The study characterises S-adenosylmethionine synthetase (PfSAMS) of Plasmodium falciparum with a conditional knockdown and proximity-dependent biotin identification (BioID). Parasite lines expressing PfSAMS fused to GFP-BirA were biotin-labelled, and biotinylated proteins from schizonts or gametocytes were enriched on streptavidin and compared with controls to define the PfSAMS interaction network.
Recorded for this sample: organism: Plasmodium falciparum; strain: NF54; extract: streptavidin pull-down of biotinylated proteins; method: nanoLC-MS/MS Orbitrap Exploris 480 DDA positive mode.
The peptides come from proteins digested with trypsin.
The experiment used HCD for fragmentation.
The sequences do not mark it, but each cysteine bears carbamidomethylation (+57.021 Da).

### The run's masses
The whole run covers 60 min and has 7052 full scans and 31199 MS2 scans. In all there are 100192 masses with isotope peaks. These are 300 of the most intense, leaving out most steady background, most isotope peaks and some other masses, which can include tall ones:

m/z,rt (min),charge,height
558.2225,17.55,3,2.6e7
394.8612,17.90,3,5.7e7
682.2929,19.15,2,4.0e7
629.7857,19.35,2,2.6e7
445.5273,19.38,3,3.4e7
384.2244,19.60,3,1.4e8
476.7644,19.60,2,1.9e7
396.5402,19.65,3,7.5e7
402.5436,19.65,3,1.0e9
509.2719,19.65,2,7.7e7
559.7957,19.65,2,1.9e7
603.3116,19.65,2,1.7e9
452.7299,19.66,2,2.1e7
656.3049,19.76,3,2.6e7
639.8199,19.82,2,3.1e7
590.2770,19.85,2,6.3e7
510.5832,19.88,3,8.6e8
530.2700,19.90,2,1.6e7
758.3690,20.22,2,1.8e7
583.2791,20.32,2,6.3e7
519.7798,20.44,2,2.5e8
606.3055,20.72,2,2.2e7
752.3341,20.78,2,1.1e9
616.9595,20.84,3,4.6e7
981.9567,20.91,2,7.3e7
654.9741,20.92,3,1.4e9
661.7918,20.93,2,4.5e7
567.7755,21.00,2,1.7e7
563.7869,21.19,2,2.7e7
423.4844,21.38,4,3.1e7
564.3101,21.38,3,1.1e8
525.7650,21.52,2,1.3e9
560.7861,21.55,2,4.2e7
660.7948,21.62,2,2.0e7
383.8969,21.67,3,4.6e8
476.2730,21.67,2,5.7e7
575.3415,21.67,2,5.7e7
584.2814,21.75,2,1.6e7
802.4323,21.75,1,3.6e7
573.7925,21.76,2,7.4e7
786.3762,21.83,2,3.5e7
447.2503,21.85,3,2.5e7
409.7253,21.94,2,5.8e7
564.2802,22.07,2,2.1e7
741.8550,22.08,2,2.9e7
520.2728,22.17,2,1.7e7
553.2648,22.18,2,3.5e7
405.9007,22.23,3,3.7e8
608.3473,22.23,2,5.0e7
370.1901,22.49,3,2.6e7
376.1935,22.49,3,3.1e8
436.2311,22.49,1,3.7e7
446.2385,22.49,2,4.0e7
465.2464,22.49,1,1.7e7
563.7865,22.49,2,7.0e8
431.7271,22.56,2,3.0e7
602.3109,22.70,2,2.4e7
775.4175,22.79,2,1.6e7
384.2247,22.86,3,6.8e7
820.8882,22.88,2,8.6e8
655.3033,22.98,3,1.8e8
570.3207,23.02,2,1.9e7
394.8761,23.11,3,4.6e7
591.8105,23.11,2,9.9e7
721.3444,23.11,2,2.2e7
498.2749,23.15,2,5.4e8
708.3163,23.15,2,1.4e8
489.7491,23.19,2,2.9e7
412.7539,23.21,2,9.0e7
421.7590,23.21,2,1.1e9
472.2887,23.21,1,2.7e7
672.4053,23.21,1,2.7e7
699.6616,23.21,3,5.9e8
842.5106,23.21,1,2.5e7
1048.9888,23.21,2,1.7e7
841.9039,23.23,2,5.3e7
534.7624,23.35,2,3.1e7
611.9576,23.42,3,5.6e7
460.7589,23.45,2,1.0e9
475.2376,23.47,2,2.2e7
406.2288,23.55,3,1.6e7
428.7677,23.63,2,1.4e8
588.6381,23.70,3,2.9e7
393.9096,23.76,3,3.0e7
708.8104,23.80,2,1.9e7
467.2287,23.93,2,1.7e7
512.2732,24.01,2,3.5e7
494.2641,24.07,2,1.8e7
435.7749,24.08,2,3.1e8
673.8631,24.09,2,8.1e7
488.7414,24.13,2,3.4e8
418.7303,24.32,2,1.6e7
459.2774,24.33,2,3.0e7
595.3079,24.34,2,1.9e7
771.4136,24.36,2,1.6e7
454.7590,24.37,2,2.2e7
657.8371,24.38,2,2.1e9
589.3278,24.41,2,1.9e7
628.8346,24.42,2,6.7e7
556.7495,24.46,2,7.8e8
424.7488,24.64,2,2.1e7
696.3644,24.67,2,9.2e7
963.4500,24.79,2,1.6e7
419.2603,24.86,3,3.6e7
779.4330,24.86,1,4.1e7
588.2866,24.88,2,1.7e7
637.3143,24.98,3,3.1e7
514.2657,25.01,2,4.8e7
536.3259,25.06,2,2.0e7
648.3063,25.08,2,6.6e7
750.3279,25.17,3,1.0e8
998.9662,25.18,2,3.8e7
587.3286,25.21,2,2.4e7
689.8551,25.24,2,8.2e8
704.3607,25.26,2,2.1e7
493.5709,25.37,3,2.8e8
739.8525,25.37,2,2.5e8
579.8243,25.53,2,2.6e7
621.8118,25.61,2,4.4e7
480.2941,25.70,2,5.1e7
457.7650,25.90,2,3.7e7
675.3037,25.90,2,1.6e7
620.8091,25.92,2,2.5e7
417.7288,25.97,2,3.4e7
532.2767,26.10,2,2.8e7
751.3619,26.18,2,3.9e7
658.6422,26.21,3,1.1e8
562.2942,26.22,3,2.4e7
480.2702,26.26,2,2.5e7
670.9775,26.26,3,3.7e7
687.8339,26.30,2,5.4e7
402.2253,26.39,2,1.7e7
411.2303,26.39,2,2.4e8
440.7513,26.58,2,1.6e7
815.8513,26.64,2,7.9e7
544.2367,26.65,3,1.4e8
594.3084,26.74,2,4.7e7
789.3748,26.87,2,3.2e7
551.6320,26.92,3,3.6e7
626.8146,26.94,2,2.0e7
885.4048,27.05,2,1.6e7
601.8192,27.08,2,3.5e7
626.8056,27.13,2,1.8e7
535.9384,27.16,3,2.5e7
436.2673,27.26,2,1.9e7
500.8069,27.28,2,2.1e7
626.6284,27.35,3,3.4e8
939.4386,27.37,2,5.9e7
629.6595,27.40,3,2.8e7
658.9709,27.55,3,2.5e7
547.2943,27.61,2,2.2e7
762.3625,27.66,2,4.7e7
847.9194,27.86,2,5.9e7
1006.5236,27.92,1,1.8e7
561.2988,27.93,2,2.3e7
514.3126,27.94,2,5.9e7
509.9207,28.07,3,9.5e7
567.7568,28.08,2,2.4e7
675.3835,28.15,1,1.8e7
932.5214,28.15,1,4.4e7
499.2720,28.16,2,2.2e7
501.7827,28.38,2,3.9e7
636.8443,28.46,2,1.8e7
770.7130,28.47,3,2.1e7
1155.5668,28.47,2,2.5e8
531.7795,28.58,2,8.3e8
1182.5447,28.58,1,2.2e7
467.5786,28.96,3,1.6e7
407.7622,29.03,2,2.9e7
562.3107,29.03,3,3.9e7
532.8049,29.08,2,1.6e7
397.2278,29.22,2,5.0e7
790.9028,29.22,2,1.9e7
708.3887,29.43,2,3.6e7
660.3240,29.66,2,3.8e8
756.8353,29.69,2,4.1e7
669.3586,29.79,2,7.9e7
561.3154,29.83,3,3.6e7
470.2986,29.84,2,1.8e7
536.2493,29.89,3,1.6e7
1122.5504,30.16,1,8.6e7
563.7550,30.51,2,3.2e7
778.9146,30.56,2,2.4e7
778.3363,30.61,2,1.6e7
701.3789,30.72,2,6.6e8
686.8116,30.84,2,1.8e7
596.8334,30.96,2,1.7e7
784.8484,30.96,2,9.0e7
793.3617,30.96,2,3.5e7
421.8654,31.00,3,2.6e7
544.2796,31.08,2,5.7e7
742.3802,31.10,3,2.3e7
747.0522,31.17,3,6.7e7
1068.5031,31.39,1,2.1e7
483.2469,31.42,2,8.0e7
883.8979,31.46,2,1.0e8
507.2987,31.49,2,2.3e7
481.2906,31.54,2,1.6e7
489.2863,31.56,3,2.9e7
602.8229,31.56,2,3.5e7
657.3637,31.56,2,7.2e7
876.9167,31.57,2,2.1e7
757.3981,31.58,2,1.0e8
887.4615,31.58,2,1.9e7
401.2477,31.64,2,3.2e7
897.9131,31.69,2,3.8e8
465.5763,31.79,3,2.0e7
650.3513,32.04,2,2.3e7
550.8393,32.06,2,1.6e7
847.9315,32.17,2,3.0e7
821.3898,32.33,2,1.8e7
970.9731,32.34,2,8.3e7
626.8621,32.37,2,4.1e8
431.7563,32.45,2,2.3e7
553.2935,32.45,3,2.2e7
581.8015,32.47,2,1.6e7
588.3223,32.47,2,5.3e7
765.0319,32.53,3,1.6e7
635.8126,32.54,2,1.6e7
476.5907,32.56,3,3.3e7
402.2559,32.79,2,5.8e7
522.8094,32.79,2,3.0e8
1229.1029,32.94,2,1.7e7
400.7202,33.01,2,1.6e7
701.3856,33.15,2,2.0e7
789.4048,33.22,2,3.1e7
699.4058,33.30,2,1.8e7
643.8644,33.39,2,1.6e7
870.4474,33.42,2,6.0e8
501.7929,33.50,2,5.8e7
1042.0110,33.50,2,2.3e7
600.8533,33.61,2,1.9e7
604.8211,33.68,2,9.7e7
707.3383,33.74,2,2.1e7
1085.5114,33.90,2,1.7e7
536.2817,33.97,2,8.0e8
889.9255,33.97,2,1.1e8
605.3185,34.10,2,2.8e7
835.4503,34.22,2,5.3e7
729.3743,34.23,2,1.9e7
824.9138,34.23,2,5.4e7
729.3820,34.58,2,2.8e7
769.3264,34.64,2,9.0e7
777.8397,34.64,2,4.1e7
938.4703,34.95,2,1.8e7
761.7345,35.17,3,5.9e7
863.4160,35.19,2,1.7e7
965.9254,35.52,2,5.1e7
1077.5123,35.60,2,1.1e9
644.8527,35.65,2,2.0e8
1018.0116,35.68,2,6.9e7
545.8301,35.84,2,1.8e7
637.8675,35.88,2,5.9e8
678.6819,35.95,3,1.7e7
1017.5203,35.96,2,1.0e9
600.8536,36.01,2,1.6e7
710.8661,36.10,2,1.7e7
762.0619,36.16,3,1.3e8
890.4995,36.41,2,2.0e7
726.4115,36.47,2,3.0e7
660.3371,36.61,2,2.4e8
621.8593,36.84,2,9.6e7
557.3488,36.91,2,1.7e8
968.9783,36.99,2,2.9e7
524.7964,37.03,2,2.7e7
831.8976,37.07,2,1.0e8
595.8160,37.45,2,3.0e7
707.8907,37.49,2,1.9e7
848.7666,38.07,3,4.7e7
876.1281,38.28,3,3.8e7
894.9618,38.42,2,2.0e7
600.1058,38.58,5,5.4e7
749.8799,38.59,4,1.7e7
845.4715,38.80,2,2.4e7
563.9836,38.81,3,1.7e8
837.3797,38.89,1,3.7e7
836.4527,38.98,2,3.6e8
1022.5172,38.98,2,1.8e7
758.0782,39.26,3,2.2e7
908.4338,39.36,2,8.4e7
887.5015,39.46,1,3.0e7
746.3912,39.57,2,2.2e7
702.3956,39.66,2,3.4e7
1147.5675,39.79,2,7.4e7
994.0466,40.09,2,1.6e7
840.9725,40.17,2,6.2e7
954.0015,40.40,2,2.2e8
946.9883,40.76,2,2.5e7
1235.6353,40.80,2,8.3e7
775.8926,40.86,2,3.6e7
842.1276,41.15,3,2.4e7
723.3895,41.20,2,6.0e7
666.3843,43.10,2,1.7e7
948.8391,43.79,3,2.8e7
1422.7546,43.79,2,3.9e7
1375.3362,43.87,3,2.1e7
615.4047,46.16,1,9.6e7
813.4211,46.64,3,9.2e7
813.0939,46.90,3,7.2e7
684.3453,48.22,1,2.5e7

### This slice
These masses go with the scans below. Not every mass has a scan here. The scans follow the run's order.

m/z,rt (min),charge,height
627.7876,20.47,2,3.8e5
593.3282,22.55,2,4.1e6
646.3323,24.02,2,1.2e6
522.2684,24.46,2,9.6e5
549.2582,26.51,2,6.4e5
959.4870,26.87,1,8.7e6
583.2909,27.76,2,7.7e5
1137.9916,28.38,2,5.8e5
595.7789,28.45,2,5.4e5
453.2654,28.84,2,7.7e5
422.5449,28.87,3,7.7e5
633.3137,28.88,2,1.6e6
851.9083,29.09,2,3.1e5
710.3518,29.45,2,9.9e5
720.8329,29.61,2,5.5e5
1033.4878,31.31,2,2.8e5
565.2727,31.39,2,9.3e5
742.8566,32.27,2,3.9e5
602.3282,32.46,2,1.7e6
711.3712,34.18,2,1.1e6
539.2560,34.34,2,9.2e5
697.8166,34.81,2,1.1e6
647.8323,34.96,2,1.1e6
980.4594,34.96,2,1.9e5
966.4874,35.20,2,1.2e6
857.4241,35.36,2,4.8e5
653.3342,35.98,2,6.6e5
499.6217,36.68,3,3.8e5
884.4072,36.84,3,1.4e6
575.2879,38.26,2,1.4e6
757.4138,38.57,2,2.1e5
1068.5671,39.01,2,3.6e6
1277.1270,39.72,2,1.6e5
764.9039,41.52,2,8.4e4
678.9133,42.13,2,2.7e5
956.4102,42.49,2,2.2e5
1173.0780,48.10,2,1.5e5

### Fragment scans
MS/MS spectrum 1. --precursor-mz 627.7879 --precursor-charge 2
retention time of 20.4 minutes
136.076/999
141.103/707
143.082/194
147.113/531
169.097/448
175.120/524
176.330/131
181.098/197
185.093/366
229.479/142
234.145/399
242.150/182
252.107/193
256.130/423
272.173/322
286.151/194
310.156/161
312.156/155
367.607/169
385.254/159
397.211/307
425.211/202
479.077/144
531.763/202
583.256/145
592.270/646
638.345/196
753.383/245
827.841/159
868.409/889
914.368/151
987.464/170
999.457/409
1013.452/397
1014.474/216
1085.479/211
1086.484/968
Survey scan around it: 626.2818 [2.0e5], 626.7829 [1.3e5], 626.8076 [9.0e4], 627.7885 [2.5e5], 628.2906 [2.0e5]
Ion assignments:
m/z 136.076: imm. Y
m/z 141.103: a2
m/z 147.113: y1
m/z 169.097: b2
m/z 185.093: internal-PS
m/z 234.145: y2
m/z 242.150: internal-QL
m/z 256.130: b3
m/z 397.211: y3
m/z 583.256: y10-H2O^2
m/z 592.270: y10^2
m/z 638.345: y5
m/z 753.383: y6
m/z 868.409: y7
m/z 999.457: y8
m/z 1086.484: y9
Proposed sequence: APSMN[Deamidated]DQLYSK - 0.99

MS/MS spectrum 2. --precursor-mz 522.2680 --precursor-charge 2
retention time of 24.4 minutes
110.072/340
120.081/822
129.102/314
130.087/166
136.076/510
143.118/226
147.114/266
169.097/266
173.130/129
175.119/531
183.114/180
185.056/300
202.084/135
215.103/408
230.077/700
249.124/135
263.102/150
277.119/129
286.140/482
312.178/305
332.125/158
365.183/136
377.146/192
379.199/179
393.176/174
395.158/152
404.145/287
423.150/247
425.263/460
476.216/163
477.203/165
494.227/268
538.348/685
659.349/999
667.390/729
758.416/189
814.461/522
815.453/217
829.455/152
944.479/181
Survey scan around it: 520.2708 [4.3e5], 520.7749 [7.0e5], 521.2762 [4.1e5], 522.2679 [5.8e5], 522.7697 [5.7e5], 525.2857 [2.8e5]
Ion assignments:
m/z 110.072: imm. H
m/z 120.081: imm. F
m/z 175.119: y1
m/z 202.084: a2
m/z 230.077: b2
m/z 249.124: internal-FE-CO
m/z 277.119: internal-FE
m/z 312.178: y2
m/z 377.146: b3
m/z 425.263: y3
m/z 538.348: y4
m/z 667.390: y5
m/z 814.461: y6
Proposed sequence: DNFEILHR - 0.99

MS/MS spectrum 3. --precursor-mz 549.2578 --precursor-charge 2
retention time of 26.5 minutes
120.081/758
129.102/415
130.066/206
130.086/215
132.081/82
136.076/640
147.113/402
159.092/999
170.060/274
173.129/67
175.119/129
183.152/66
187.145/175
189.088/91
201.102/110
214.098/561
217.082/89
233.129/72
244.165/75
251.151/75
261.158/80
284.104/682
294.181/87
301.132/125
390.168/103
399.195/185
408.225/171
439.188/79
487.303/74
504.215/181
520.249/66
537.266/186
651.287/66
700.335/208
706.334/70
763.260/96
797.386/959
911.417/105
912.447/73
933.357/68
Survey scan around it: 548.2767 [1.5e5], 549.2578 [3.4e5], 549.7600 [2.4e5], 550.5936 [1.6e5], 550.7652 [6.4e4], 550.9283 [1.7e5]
Ion assignments:
m/z 120.081: imm. F
m/z 129.102: y1-H2O
m/z 130.086: y1-NH3
m/z 136.076: imm. Y
m/z 147.113: y1
m/z 159.092: imm. W
m/z 284.104: b2-NH3
m/z 294.181: y2
m/z 301.132: b2
m/z 390.168: internal-PYE
m/z 399.195: y6^2
m/z 408.225: y3
m/z 520.249: y4-NH3
m/z 537.266: y4
m/z 700.335: y5
m/z 797.386: y6
m/z 911.417: y7
Proposed sequence: WNPYENFK - 0.99

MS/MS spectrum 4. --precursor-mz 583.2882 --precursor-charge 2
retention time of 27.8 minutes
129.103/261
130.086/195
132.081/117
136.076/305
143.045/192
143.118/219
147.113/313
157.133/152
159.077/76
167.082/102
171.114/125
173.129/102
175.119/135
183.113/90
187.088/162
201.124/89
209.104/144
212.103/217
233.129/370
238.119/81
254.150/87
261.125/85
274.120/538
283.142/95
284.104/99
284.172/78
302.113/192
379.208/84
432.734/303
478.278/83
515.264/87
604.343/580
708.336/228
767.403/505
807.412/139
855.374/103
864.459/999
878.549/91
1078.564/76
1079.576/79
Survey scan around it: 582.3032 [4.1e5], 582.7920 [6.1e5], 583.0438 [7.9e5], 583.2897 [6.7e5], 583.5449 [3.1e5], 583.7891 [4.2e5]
Ion assignments:
m/z 136.076: imm. Y
m/z 175.119: y1
m/z 233.129: internal-PY-CO
m/z 261.125: internal-PY
m/z 274.120: a2
m/z 284.104: b2-H2O
m/z 302.113: b2
m/z 432.734: y7^2
m/z 604.343: y5
m/z 767.403: y6
m/z 864.459: y7
Proposed sequence: DWPYSTQLR - 0.98

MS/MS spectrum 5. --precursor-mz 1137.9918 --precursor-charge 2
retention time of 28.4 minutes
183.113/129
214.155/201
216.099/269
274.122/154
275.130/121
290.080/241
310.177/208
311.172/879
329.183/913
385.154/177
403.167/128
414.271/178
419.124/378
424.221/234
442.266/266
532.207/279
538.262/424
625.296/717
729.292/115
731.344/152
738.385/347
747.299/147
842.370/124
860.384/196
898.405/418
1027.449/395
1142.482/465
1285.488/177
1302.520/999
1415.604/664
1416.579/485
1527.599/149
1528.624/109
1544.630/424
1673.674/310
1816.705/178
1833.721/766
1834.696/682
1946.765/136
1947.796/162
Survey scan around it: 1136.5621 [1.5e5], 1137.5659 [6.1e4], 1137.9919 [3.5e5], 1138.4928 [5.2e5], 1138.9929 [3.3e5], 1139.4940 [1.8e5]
Ion assignments:
m/z 183.113: b2-H2O
m/z 216.099: internal-SQ
m/z 274.122: internal-IC
m/z 290.080: internal-CE
m/z 310.177: y2
m/z 311.172: b3-H2O
m/z 329.183: b3
m/z 385.154: internal-ICE-H2O
m/z 403.167: internal-ICE
m/z 414.271: a4
m/z 419.124: internal-CEE
m/z 424.221: y3
m/z 442.266: b4
m/z 532.207: internal-ICEE
m/z 538.262: y4
m/z 625.296: y5
m/z 731.344: b6
m/z 738.385: y6
m/z 842.370: b7-H2O
m/z 860.384: b7
m/z 898.405: y7
m/z 1027.449: y8
m/z 1142.482: y9
m/z 1285.488: y10-NH3
m/z 1302.520: y10
m/z 1415.604: y11
m/z 1527.599: y12-NH3
m/z 1544.630: y12
m/z 1673.674: y13
m/z 1816.705: y14-NH3
m/z 1833.721: y14
m/z 1834.696: b15-NH3
m/z 1946.765: y15
m/z 1947.796: b16-H2O
Proposed sequence: LSQICEELCDECLSNNYK - 0.99

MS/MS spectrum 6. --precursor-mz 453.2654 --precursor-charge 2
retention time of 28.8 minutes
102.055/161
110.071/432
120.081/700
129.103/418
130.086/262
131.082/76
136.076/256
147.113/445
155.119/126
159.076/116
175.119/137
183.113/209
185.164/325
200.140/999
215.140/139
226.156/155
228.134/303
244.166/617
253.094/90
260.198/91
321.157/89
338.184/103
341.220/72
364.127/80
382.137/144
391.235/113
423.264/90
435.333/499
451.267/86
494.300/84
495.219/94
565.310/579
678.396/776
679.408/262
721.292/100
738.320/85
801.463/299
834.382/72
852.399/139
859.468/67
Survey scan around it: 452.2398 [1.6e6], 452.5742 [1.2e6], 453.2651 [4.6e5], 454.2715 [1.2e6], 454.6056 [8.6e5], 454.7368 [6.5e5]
Ion assignments:
m/z 136.076: imm. Y
m/z 175.119: y1
m/z 200.140: a2
m/z 228.134: b2
m/z 321.157: y2-NH3
m/z 338.184: y2
m/z 341.220: b3
m/z 451.267: y3
m/z 565.310: y4
m/z 678.396: y5
Proposed sequence: NLINLYR - 0.98

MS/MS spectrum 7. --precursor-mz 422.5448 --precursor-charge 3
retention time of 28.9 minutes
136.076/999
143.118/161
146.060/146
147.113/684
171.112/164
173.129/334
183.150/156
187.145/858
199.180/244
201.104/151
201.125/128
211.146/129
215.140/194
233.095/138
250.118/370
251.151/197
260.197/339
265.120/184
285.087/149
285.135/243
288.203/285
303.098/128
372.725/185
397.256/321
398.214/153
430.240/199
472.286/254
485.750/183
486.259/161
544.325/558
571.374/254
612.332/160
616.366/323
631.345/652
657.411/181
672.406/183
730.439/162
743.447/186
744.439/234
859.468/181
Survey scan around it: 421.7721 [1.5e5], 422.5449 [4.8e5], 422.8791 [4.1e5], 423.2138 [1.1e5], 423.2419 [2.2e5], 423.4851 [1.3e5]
Ion assignments:
m/z 136.076: imm. Y
m/z 147.113: y1
m/z 173.129: internal-SL-CO
m/z 201.125: internal-SL
m/z 250.118: a2
m/z 251.151: internal-HI
m/z 260.197: y2
m/z 285.135: internal-FH
m/z 372.725: y6^2
m/z 397.256: y3
m/z 430.240: y7^2
m/z 485.750: y8-H2O^2
m/z 544.325: y4
m/z 657.411: y5
m/z 744.439: y6
m/z 859.468: y7
Proposed sequence: NYEDSLFHIK - 0.99

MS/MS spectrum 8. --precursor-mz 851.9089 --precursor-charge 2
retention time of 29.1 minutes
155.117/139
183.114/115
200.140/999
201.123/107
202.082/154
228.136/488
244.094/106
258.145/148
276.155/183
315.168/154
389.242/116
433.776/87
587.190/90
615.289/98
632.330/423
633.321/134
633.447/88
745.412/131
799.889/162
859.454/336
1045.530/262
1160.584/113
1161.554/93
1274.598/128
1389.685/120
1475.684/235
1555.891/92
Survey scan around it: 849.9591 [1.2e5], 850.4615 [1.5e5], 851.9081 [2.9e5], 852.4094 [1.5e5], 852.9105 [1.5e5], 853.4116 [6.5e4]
Ion assignments:
m/z 183.114: internal-LS-H2O
m/z 200.140: a2
m/z 201.123: internal-LS
m/z 202.082: internal-SN
m/z 228.136: b2
m/z 244.094: internal-NE
m/z 258.145: y2-H2O
m/z 276.155: y2
m/z 315.168: b3
m/z 389.242: y3
m/z 632.330: y5
m/z 745.412: y6
m/z 859.454: y7
m/z 1045.530: y8
m/z 1274.598: y10
m/z 1475.684: y12
Proposed sequence: NLSNNDWNINEIEK - 0.99

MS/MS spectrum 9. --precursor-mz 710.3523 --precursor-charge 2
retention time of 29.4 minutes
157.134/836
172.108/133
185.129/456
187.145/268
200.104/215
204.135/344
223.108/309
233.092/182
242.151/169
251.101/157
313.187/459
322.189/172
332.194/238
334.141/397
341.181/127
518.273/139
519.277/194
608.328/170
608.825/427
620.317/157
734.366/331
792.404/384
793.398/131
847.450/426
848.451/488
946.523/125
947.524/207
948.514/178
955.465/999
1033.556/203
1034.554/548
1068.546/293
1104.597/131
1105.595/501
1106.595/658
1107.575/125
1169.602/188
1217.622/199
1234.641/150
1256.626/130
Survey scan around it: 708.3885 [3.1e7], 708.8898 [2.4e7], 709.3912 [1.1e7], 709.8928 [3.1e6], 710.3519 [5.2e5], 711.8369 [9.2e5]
Ion assignments:
m/z 223.108: a2
m/z 233.092: b2-H2O
m/z 251.101: b2
m/z 322.189: y2
m/z 334.141: b3-H2O
m/z 792.404: y6
m/z 955.465: y7
m/z 1068.546: y8
m/z 1169.602: y9
m/z 1256.626: y10
Proposed sequence: YSTIYNNIEFR - 0.99

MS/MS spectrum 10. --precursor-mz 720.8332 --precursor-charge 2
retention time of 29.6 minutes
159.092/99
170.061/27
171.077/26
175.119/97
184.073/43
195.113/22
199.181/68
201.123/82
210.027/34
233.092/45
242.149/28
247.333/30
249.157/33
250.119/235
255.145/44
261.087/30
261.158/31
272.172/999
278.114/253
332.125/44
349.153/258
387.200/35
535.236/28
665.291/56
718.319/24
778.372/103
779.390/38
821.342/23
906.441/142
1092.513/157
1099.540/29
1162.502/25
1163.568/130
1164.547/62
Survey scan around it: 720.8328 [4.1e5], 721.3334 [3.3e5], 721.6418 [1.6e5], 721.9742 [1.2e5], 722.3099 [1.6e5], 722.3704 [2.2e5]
Ion assignments:
m/z 159.092: imm. W
m/z 175.119: y1
m/z 242.149: internal-QL
m/z 250.119: a2
m/z 255.145: y2-NH3
m/z 261.087: b2-NH3
m/z 272.172: y2
m/z 278.114: b2
m/z 332.125: b3-NH3
m/z 349.153: b3
m/z 387.200: y3
m/z 535.236: b4
m/z 665.291: y5
m/z 778.372: y6
m/z 906.441: y7
m/z 1092.513: y8
Proposed sequence: NYAWQLYDDPR - 0.99

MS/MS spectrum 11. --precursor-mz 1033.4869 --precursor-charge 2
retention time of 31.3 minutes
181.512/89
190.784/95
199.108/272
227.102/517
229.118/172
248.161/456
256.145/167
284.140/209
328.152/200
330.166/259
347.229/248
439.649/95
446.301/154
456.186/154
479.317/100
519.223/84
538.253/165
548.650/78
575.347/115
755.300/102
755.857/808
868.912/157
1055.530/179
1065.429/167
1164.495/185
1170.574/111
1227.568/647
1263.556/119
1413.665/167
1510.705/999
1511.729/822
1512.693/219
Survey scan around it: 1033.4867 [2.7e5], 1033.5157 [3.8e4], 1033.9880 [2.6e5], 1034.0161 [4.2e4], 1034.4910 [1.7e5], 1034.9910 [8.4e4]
Ion assignments:
m/z 199.108: internal-TP
m/z 227.102: internal-PE
m/z 229.118: b2
m/z 248.161: y2
m/z 256.145: internal-PW-CO
m/z 284.140: internal-PW
m/z 328.152: internal-TPE
m/z 330.166: b3
m/z 347.229: y3
m/z 446.301: y4
m/z 456.186: internal-PWGD
m/z 538.253: b5-H2O
m/z 575.347: y5
m/z 755.857: y13^2
m/z 868.912: y15^2
m/z 1055.530: y9
m/z 1170.574: y10
m/z 1227.568: y11
m/z 1413.665: y12
m/z 1510.705: y13
Proposed sequence: LDTPEPWGDSETYEVVTK - 0.99

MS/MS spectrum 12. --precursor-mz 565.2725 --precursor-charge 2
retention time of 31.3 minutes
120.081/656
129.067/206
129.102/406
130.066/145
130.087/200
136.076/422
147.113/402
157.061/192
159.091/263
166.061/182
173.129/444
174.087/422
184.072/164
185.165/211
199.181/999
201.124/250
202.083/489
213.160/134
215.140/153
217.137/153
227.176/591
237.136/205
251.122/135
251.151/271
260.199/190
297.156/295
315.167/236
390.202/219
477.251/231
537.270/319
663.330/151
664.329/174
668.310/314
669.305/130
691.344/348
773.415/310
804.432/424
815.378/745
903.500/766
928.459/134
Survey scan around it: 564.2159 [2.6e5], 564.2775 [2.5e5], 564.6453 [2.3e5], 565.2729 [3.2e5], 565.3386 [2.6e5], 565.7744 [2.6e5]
Ion assignments:
m/z 120.081: imm. F
m/z 129.102: y1-H2O
m/z 130.087: y1-NH3
m/z 147.113: y1
m/z 174.087: a2
m/z 184.072: b2-H2O
m/z 202.083: b2
m/z 297.156: b3-H2O
m/z 315.167: b3
m/z 390.202: y3
m/z 537.270: y4
m/z 668.310: y5
m/z 815.378: y6
m/z 928.459: y7
Proposed sequence: NSIFMFNEK - 0.99

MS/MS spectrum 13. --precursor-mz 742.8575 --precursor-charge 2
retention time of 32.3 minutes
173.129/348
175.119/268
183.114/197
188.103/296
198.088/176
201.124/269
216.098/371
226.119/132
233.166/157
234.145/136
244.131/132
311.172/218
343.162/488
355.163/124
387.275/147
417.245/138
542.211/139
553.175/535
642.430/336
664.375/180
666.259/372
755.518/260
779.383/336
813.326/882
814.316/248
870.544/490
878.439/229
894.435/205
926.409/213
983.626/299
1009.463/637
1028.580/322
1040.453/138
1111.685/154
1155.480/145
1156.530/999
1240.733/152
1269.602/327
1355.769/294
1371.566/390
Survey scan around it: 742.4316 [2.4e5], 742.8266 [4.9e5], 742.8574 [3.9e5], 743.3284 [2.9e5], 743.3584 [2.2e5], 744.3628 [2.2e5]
Ion assignments:
m/z 175.119: y1
m/z 188.103: a2
m/z 198.088: b2-H2O
m/z 216.098: b2
m/z 311.172: b3-H2O
m/z 387.275: y3
m/z 664.375: y5
m/z 894.435: y7
m/z 1009.463: y8
m/z 1156.530: y9
m/z 1269.602: y10
Proposed sequence: NTLFDDDNYVLR - 0.99

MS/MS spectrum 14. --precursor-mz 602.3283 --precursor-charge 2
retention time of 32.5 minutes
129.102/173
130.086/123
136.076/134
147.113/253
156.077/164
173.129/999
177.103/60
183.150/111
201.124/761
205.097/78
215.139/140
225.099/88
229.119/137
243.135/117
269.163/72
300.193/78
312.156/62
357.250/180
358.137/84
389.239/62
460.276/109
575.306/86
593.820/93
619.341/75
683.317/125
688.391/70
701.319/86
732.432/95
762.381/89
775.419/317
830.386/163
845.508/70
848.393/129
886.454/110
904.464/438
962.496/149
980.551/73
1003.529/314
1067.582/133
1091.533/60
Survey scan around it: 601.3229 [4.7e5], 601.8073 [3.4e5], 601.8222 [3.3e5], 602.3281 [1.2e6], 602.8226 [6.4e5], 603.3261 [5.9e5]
Ion assignments:
m/z 129.102: y1-H2O
m/z 130.086: y1-NH3
m/z 147.113: y1
m/z 173.129: a2
m/z 201.124: b2
m/z 215.139: internal-LE-CO
m/z 229.119: internal-VE
m/z 243.135: internal-LE
m/z 300.193: b3
m/z 389.239: y3
m/z 460.276: y4
m/z 575.306: y5
m/z 593.820: precursor-NH3^2
m/z 688.391: y6
m/z 775.419: y7
m/z 886.454: y8-H2O
m/z 904.464: y8
m/z 1003.529: y9
Proposed sequence: SLVESLDALEK - 0.99

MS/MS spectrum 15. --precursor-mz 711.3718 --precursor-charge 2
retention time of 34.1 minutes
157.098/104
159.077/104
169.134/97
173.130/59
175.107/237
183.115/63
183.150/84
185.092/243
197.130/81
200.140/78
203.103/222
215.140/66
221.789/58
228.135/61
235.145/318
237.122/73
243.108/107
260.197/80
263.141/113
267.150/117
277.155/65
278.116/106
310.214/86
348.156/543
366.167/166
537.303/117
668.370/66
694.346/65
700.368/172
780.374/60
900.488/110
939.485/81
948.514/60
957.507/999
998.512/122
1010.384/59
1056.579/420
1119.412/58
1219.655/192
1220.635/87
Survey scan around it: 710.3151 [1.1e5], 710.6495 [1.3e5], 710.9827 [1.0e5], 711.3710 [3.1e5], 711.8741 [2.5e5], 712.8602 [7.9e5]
Ion assignments:
m/z 157.098: internal-VG
m/z 175.107: a2
m/z 185.092: b2-H2O
m/z 203.103: b2
m/z 235.145: internal-YV-CO
m/z 260.197: y2
m/z 263.141: internal-YV
m/z 277.155: internal-LY
m/z 278.116: internal-YN
m/z 348.156: b3-H2O
m/z 366.167: b3
m/z 537.303: y4
m/z 700.368: y5
m/z 900.488: y7
m/z 939.485: y8-H2O
m/z 957.507: y8
m/z 1056.579: y9
m/z 1219.655: y10
Proposed sequence: TTYVGSLYNYLK - 0.99

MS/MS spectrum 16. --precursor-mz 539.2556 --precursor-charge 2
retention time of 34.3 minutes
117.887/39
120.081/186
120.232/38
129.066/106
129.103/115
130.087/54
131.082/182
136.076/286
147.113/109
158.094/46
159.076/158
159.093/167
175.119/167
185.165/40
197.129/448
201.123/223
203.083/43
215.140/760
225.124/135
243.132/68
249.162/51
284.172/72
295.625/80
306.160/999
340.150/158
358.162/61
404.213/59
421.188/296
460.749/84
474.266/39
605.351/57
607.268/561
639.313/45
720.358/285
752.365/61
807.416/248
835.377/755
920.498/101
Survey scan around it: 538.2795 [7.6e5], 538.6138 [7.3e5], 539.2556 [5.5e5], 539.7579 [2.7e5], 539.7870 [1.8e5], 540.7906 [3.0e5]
Ion assignments:
m/z 158.094: y1-NH3
m/z 159.093: imm. W
m/z 175.119: y1
m/z 215.140: a2
m/z 225.124: b2-H2O
m/z 243.132: b2
m/z 295.625: y4-NH3^2
m/z 306.160: y2
m/z 340.150: b3-H2O
m/z 358.162: b3
m/z 421.188: y3
m/z 607.268: y4
m/z 639.313: b5-H2O
m/z 720.358: y5
m/z 835.377: y6
Proposed sequence: EIDLWDMR - 0.99

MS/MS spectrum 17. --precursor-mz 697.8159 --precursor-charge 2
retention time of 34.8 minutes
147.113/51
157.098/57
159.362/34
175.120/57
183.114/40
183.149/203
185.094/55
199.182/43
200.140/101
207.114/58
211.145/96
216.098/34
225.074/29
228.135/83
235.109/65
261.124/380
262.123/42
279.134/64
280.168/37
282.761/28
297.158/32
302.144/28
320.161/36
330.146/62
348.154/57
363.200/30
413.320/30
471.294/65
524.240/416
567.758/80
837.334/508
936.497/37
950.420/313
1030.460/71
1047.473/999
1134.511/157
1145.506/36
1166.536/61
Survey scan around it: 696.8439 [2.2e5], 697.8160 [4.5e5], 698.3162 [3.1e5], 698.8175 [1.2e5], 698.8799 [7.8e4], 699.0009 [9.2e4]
Ion assignments:
m/z 157.098: internal-PS-CO
m/z 175.120: y1
m/z 185.094: internal-PS
m/z 261.124: b2
m/z 320.161: a3
m/z 330.146: b3-H2O
m/z 348.154: b3
m/z 524.240: y8^2
m/z 567.758: y9^2
m/z 1030.460: y8-NH3
m/z 1047.473: y8
m/z 1134.511: y9
Proposed sequence: YPSNYNAWSHR - 0.70; alternatively something unlisted - 0.30

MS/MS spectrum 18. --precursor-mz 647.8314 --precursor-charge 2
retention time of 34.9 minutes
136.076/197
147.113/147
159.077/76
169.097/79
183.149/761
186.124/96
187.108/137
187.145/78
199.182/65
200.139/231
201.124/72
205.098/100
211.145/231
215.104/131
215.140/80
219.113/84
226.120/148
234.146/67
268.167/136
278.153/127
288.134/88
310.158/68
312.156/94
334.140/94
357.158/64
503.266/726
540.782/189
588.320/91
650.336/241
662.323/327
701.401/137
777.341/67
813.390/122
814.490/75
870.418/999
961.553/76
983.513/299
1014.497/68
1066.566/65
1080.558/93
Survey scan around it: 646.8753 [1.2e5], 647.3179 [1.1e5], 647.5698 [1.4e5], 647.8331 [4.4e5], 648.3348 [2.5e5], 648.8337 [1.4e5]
Ion assignments:
m/z 136.076: imm. Y
m/z 147.113: y1
m/z 183.149: internal-PL-CO
m/z 187.108: a2
m/z 211.145: internal-PL
m/z 215.104: b2
m/z 226.120: internal-PQ
m/z 268.167: internal-PLG
m/z 278.153: y2
m/z 312.156: b3
m/z 357.158: internal-PQM
m/z 503.266: y4
m/z 540.782: y9^2
m/z 650.336: y5
m/z 870.418: y7
m/z 983.513: y8
m/z 1080.558: y9
Proposed sequence: VDPLGYFPQMK - 0.99

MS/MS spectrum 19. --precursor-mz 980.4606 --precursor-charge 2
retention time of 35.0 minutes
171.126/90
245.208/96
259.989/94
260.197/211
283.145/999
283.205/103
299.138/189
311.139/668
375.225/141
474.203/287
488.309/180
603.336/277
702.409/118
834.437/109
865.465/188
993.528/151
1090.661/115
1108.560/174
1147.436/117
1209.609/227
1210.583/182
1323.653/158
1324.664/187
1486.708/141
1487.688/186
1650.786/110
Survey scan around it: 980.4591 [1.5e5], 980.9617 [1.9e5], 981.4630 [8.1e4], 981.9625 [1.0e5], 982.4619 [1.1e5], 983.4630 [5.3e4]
Ion assignments:
m/z 260.197: y2
m/z 283.145: a2
m/z 311.139: b2
m/z 375.225: y3
m/z 474.203: b3
m/z 488.309: y4
m/z 603.336: y5
m/z 702.409: y6
m/z 865.465: y7
m/z 993.528: y8
m/z 1108.560: y9
m/z 1209.609: y10
m/z 1323.653: y11
m/z 1324.664: y11 iso1
m/z 1486.708: y12
Proposed sequence: YFYYNTDQYVDLDLK - 0.99

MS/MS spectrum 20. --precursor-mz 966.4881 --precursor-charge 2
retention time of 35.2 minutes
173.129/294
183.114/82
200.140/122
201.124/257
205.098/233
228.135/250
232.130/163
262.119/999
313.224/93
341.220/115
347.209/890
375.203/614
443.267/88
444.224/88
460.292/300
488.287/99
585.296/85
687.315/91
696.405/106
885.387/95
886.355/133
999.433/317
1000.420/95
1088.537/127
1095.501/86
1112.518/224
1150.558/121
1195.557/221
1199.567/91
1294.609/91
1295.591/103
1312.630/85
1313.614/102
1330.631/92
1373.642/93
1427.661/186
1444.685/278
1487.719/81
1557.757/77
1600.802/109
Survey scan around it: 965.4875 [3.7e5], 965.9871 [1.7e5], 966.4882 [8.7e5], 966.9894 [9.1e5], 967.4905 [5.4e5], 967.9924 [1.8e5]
Ion assignments:
m/z 173.129: internal-TV-CO
m/z 183.114: internal-TV-H2O
m/z 200.140: internal-IN-CO
m/z 201.124: internal-TV
m/z 205.098: b2
m/z 228.135: internal-IN
m/z 232.130: y2
m/z 262.119: b3
m/z 341.220: internal-LIN
m/z 347.209: a4
m/z 375.203: b4
m/z 460.292: a5
m/z 488.287: b5
m/z 687.315: b12^2
m/z 696.405: y6
m/z 1088.537: y9
m/z 1199.567: y10-NH3
m/z 1312.630: y11-H2O
m/z 1313.614: y11-NH3
m/z 1330.631: y11
m/z 1427.661: y12-NH3
m/z 1444.685: y12
m/z 1557.757: y13
Proposed sequence: FGGLINNQDYNHLLTVN - 0.99

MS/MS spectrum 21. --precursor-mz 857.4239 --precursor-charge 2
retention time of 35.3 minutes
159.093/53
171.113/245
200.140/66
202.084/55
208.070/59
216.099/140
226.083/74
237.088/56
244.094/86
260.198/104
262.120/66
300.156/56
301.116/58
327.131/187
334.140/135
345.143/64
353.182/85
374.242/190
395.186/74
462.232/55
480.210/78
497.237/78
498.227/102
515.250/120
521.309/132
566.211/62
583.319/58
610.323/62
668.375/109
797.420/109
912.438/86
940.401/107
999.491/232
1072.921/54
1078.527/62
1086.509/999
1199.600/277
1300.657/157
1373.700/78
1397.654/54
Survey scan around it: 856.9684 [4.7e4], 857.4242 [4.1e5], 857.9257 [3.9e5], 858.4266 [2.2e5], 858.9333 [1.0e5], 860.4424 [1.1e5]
Ion assignments:
m/z 171.113: b2
m/z 216.099: internal-NT
m/z 226.083: internal-EN-H2O
m/z 244.094: internal-EN
m/z 260.198: y2
m/z 262.120: internal-FN
m/z 300.156: b3
m/z 327.131: internal-ENT-H2O
m/z 345.143: internal-ENT
m/z 374.242: y3
m/z 497.237: b5-H2O
m/z 498.227: b5-NH3
m/z 515.250: b5
m/z 521.309: y4
m/z 610.323: b6-H2O
m/z 668.375: y5
m/z 797.420: y6
m/z 912.438: y7
m/z 999.491: y8
m/z 1086.509: y9
m/z 1199.600: y10
m/z 1300.657: y11
m/z 1397.654: y12-NH3
Proposed sequence: GIENTISSDEFFNIK - 0.99

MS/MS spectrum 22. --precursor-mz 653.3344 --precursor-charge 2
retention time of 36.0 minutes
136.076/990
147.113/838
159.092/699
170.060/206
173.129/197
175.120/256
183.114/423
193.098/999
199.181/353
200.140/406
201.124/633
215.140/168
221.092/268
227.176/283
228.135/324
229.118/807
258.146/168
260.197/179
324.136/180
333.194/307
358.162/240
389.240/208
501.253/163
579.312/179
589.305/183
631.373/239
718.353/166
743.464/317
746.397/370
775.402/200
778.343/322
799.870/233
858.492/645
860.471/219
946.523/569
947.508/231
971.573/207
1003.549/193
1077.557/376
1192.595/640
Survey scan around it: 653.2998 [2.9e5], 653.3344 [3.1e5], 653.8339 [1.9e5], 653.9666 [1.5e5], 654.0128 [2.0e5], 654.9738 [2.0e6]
Ion assignments:
m/z 147.113: y1
m/z 201.124: a2
m/z 229.118: b2
m/z 258.146: y2-H2O
m/z 358.162: internal-LDE
m/z 389.240: y3
m/z 631.373: y5
m/z 746.397: y6
m/z 946.523: y8
m/z 1077.557: y9
m/z 1192.595: y10
Proposed sequence: IDMSLDELIEK - 0.99

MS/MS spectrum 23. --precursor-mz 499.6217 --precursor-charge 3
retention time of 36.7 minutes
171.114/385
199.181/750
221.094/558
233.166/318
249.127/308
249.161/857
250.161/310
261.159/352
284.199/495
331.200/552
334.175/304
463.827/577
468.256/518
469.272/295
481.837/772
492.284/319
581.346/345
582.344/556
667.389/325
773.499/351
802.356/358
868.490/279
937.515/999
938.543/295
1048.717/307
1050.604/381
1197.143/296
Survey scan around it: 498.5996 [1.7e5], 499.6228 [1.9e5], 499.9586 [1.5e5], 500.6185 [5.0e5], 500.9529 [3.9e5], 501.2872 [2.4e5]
Ion assignments:
m/z 221.094: b2
m/z 284.199: internal-GLL
m/z 331.200: y3
m/z 334.175: b3
m/z 468.256: y4
m/z 581.346: y5
m/z 582.344: y10^2
m/z 667.389: y12^2
m/z 937.515: y8
m/z 1050.604: y9
Proposed sequence: YGLLINELIHSPK - 0.99

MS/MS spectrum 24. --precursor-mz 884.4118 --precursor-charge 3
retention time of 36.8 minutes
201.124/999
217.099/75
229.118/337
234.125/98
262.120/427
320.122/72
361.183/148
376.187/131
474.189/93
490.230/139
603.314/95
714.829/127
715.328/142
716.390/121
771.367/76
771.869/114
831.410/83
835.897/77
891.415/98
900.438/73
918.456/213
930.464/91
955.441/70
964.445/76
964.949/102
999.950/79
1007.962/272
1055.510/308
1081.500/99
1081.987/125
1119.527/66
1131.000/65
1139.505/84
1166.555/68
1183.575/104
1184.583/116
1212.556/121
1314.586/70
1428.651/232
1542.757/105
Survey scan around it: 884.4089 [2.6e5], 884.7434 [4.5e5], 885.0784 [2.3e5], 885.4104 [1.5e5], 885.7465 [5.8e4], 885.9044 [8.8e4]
Ion assignments:
m/z 201.124: a2
m/z 229.118: b2
m/z 234.125: internal-FN-CO
m/z 262.120: internal-FN
m/z 361.183: y3
m/z 376.187: b3
m/z 490.230: b4
m/z 603.314: y5
m/z 714.829: y12^2
m/z 715.328: y12^2 iso1
m/z 716.390: y6
m/z 771.367: y13^2
m/z 771.869: y13^2 iso1
m/z 831.410: y7
m/z 835.897: y14^2
m/z 891.415: y15-NH3^2
m/z 900.438: y8-H2O
m/z 918.456: y8
m/z 955.441: y16-H2O^2
m/z 964.445: y16^2
m/z 964.949: y16^2 iso1
m/z 1007.962: y17^2
m/z 1055.510: y9
m/z 1081.500: b18^2
m/z 1166.555: y10-NH3
m/z 1183.575: y10
m/z 1184.583: y10 iso1
m/z 1314.586: y11
m/z 1428.651: y12
Proposed sequence: DIFNFSEQEINMQHSDILEGER - 0.99

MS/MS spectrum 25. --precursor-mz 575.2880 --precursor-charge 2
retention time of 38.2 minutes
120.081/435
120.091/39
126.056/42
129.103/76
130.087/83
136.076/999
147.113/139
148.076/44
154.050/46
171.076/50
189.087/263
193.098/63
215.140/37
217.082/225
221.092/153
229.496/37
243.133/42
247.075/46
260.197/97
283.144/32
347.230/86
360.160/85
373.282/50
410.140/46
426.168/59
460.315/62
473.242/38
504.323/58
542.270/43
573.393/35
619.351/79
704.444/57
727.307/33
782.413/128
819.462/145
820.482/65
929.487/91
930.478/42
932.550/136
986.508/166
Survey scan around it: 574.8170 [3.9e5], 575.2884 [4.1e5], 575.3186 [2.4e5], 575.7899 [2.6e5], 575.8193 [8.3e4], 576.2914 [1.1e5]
Ion assignments:
m/z 120.081: imm. F
m/z 129.103: y1-H2O
m/z 130.087: y1-NH3
m/z 136.076: imm. Y
m/z 147.113: y1
m/z 193.098: a2
m/z 221.092: b2
m/z 247.075: internal-DM
m/z 260.197: y2
m/z 360.160: internal-DML
m/z 373.282: y3
m/z 410.140: internal-YDM
m/z 426.168: internal-FYD
m/z 473.242: internal-DMLL
m/z 504.323: y4
m/z 619.351: y5
m/z 782.413: y6
m/z 929.487: y7
m/z 986.508: y8
Proposed sequence: YGFYDMLLK - 0.99

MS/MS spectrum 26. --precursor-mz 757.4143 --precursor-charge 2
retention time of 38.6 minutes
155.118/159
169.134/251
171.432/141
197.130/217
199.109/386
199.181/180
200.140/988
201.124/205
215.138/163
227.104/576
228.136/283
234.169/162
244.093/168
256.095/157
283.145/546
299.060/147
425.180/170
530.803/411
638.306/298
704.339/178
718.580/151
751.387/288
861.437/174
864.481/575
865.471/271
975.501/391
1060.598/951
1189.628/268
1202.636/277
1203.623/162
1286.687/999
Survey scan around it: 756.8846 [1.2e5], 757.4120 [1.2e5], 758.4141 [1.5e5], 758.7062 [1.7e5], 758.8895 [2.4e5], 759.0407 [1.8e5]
Ion assignments:
m/z 169.134: internal-PV-CO
m/z 197.130: internal-PV
m/z 199.109: internal-PE-CO
m/z 200.140: a2
m/z 227.104: internal-PE
m/z 228.136: b2
m/z 530.803: y8^2
m/z 638.306: y4
m/z 751.387: y5
m/z 864.481: y6
m/z 1060.598: y8
m/z 1189.628: y9
m/z 1286.687: y10
Proposed sequence: NIPEPVLINYWR - 0.99

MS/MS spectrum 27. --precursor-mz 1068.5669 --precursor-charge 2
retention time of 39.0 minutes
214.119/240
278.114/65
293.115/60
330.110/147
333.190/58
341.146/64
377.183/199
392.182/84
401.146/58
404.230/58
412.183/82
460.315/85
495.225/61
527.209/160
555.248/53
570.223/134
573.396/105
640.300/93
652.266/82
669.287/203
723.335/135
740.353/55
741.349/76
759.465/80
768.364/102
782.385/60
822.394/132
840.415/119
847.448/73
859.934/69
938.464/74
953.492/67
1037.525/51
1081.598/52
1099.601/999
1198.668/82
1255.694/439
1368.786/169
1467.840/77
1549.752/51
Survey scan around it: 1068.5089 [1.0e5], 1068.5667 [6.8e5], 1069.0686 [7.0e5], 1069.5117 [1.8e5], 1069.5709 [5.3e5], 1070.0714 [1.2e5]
Ion assignments:
m/z 214.119: b2
m/z 278.114: internal-NY
m/z 293.115: internal-YE
m/z 341.146: internal-PQD
m/z 377.183: b3
m/z 392.182: internal-YEV
m/z 412.183: internal-PQDA
m/z 460.315: y4
m/z 527.209: internal-PQDAD
m/z 555.248: internal-YYEV
m/z 570.223: internal-NYYE
m/z 573.396: y5
m/z 640.300: internal-PQDADL
m/z 652.266: b5-NH3
m/z 669.287: b5
m/z 759.465: y7
m/z 768.364: b6
m/z 938.464: b8
m/z 953.492: y17-NH3^2
m/z 1037.525: b9
m/z 1081.598: y10-H2O
m/z 1099.601: y10
m/z 1198.668: y11
m/z 1255.694: y12
m/z 1368.786: y13
m/z 1467.840: y14
Proposed sequence: VNYYEVLGVPQDADLTVIK - 0.99

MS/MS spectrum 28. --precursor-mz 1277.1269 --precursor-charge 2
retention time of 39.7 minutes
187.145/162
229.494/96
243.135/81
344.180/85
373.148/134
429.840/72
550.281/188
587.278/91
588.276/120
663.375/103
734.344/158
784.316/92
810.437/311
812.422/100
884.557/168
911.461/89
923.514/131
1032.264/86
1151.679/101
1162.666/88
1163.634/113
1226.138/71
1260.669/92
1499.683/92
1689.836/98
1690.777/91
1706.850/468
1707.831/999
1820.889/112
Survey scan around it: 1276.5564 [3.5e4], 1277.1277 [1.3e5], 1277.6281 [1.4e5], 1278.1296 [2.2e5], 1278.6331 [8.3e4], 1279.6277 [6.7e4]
Ion assignments:
m/z 187.145: a2
m/z 344.180: b3
m/z 550.281: y6
m/z 587.278: b5
m/z 663.375: y7
m/z 734.344: b6
m/z 810.437: y8
m/z 923.514: y9
m/z 1689.836: y16-NH3
m/z 1706.850: y16
Proposed sequence: TLEENFLPNDDDNIIFITSGGTK - 0.90

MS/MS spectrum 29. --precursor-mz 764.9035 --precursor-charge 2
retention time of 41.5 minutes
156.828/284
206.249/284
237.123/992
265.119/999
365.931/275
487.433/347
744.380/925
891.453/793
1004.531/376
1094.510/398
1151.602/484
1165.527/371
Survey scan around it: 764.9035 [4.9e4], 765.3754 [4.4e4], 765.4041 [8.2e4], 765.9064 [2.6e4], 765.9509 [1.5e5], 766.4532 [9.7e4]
Ion assignments:
m/z 237.123: a2
m/z 265.119: b2
m/z 744.380: y6
m/z 891.453: y7
m/z 1004.531: y8
m/z 1151.602: y9
Proposed sequence: TYIFIFPEELEK - 0.90

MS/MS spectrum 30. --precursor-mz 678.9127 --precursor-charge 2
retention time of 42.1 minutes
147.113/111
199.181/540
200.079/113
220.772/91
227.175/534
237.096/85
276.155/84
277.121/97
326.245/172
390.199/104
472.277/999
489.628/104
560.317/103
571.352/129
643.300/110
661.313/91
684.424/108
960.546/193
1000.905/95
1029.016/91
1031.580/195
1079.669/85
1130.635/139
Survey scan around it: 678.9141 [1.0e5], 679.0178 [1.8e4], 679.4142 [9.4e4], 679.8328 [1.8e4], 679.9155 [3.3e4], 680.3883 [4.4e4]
Ion assignments:
m/z 147.113: y1
m/z 199.181: a2
m/z 227.175: b2
m/z 276.155: y2
m/z 277.121: internal-FE
m/z 326.245: b3
m/z 472.277: y4
m/z 571.352: y5
m/z 684.424: y6
m/z 960.546: y8
m/z 1031.580: y9
m/z 1130.635: y10
Proposed sequence: LLVAFELVPVEK - 0.99

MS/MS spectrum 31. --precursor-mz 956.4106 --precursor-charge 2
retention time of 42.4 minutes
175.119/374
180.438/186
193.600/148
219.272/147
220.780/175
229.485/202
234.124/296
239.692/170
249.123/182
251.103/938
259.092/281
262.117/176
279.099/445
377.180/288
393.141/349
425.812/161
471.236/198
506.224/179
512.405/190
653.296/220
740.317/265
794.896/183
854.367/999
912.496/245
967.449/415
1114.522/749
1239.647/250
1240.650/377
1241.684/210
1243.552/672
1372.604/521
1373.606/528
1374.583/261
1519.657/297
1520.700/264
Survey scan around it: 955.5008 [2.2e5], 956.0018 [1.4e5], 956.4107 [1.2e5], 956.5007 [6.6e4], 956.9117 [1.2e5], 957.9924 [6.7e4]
Ion assignments:
m/z 175.119: y1
m/z 234.124: internal-NF-CO
m/z 251.103: a2
m/z 259.092: internal-EE
m/z 262.117: internal-NF
m/z 279.099: b2
m/z 377.180: y3
m/z 393.141: b3
m/z 506.224: y4
m/z 653.296: y5
m/z 740.317: y6
m/z 854.367: y7
m/z 967.449: y8
m/z 1114.522: y9
m/z 1243.552: y10
m/z 1372.604: y11
m/z 1373.606: y11 iso1
m/z 1519.657: y12
Proposed sequence: DYNFEEFINSFESDR - 0.99

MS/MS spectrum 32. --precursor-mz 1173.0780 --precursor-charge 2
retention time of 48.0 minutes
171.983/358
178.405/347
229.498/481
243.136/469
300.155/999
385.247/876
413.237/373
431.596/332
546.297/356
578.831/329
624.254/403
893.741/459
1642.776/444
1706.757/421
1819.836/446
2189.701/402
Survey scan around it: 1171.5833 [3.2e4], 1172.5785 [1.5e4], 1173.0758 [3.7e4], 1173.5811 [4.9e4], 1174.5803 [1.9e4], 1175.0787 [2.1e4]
Ion assignments:
m/z 243.136: b2
m/z 300.155: b3
m/z 385.247: a4
m/z 413.237: b4
m/z 1642.776: b14
m/z 1706.757: y14
m/z 1819.836: y15
Proposed sequence: IEGIILGFDEYMNM[Oxidation]VLDQTK - 0.50; alternatively IEGIILGFDEYM[Oxidation]NMVLDQTK - 0.40
The doubt is over which residue is modified.

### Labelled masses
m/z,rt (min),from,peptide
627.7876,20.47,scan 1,APSMN[Deamidated]DQLYSK
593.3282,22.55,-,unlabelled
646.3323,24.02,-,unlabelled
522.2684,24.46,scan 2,DNFEILHR
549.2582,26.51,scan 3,WNPYENFK
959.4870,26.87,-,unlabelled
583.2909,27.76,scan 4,DWPYSTQLR
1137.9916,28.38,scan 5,LSQICEELCDECLSNNYK
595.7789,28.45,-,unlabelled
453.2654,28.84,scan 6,NLINLYR
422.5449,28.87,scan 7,NYEDSLFHIK
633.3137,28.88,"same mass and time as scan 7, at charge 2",NYEDSLFHIK
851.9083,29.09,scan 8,NLSNNDWNINEIEK
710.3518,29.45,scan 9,YSTIYNNIEFR
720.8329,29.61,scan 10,NYAWQLYDDPR
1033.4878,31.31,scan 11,LDTPEPWGDSETYEVVTK
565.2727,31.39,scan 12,NSIFMFNEK
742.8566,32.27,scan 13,NTLFDDDNYVLR
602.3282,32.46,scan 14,SLVESLDALEK
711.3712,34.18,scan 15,TTYVGSLYNYLK
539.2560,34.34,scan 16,EIDLWDMR
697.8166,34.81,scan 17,YPSNYNAWSHR (uncertain)
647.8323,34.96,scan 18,VDPLGYFPQMK
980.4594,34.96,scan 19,YFYYNTDQYVDLDLK
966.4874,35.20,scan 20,FGGLINNQDYNHLLTVN
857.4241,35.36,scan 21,GIENTISSDEFFNIK
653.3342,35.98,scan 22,IDMSLDELIEK
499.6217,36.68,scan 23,YGLLINELIHSPK
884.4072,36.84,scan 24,DIFNFSEQEINMQHSDILEGER
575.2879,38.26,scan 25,YGFYDMLLK
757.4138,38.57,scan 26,NIPEPVLINYWR
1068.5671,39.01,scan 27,VNYYEVLGVPQDADLTVIK
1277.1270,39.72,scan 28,TLEENFLPNDDDNIIFITSGGTK
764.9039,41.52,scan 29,TYIFIFPEELEK
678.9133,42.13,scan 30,LLVAFELVPVEK
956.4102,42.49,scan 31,DYNFEEFINSFESDR
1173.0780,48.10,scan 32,IEGIILGFDEYMNM[Oxidation]VLDQTK (site uncertain)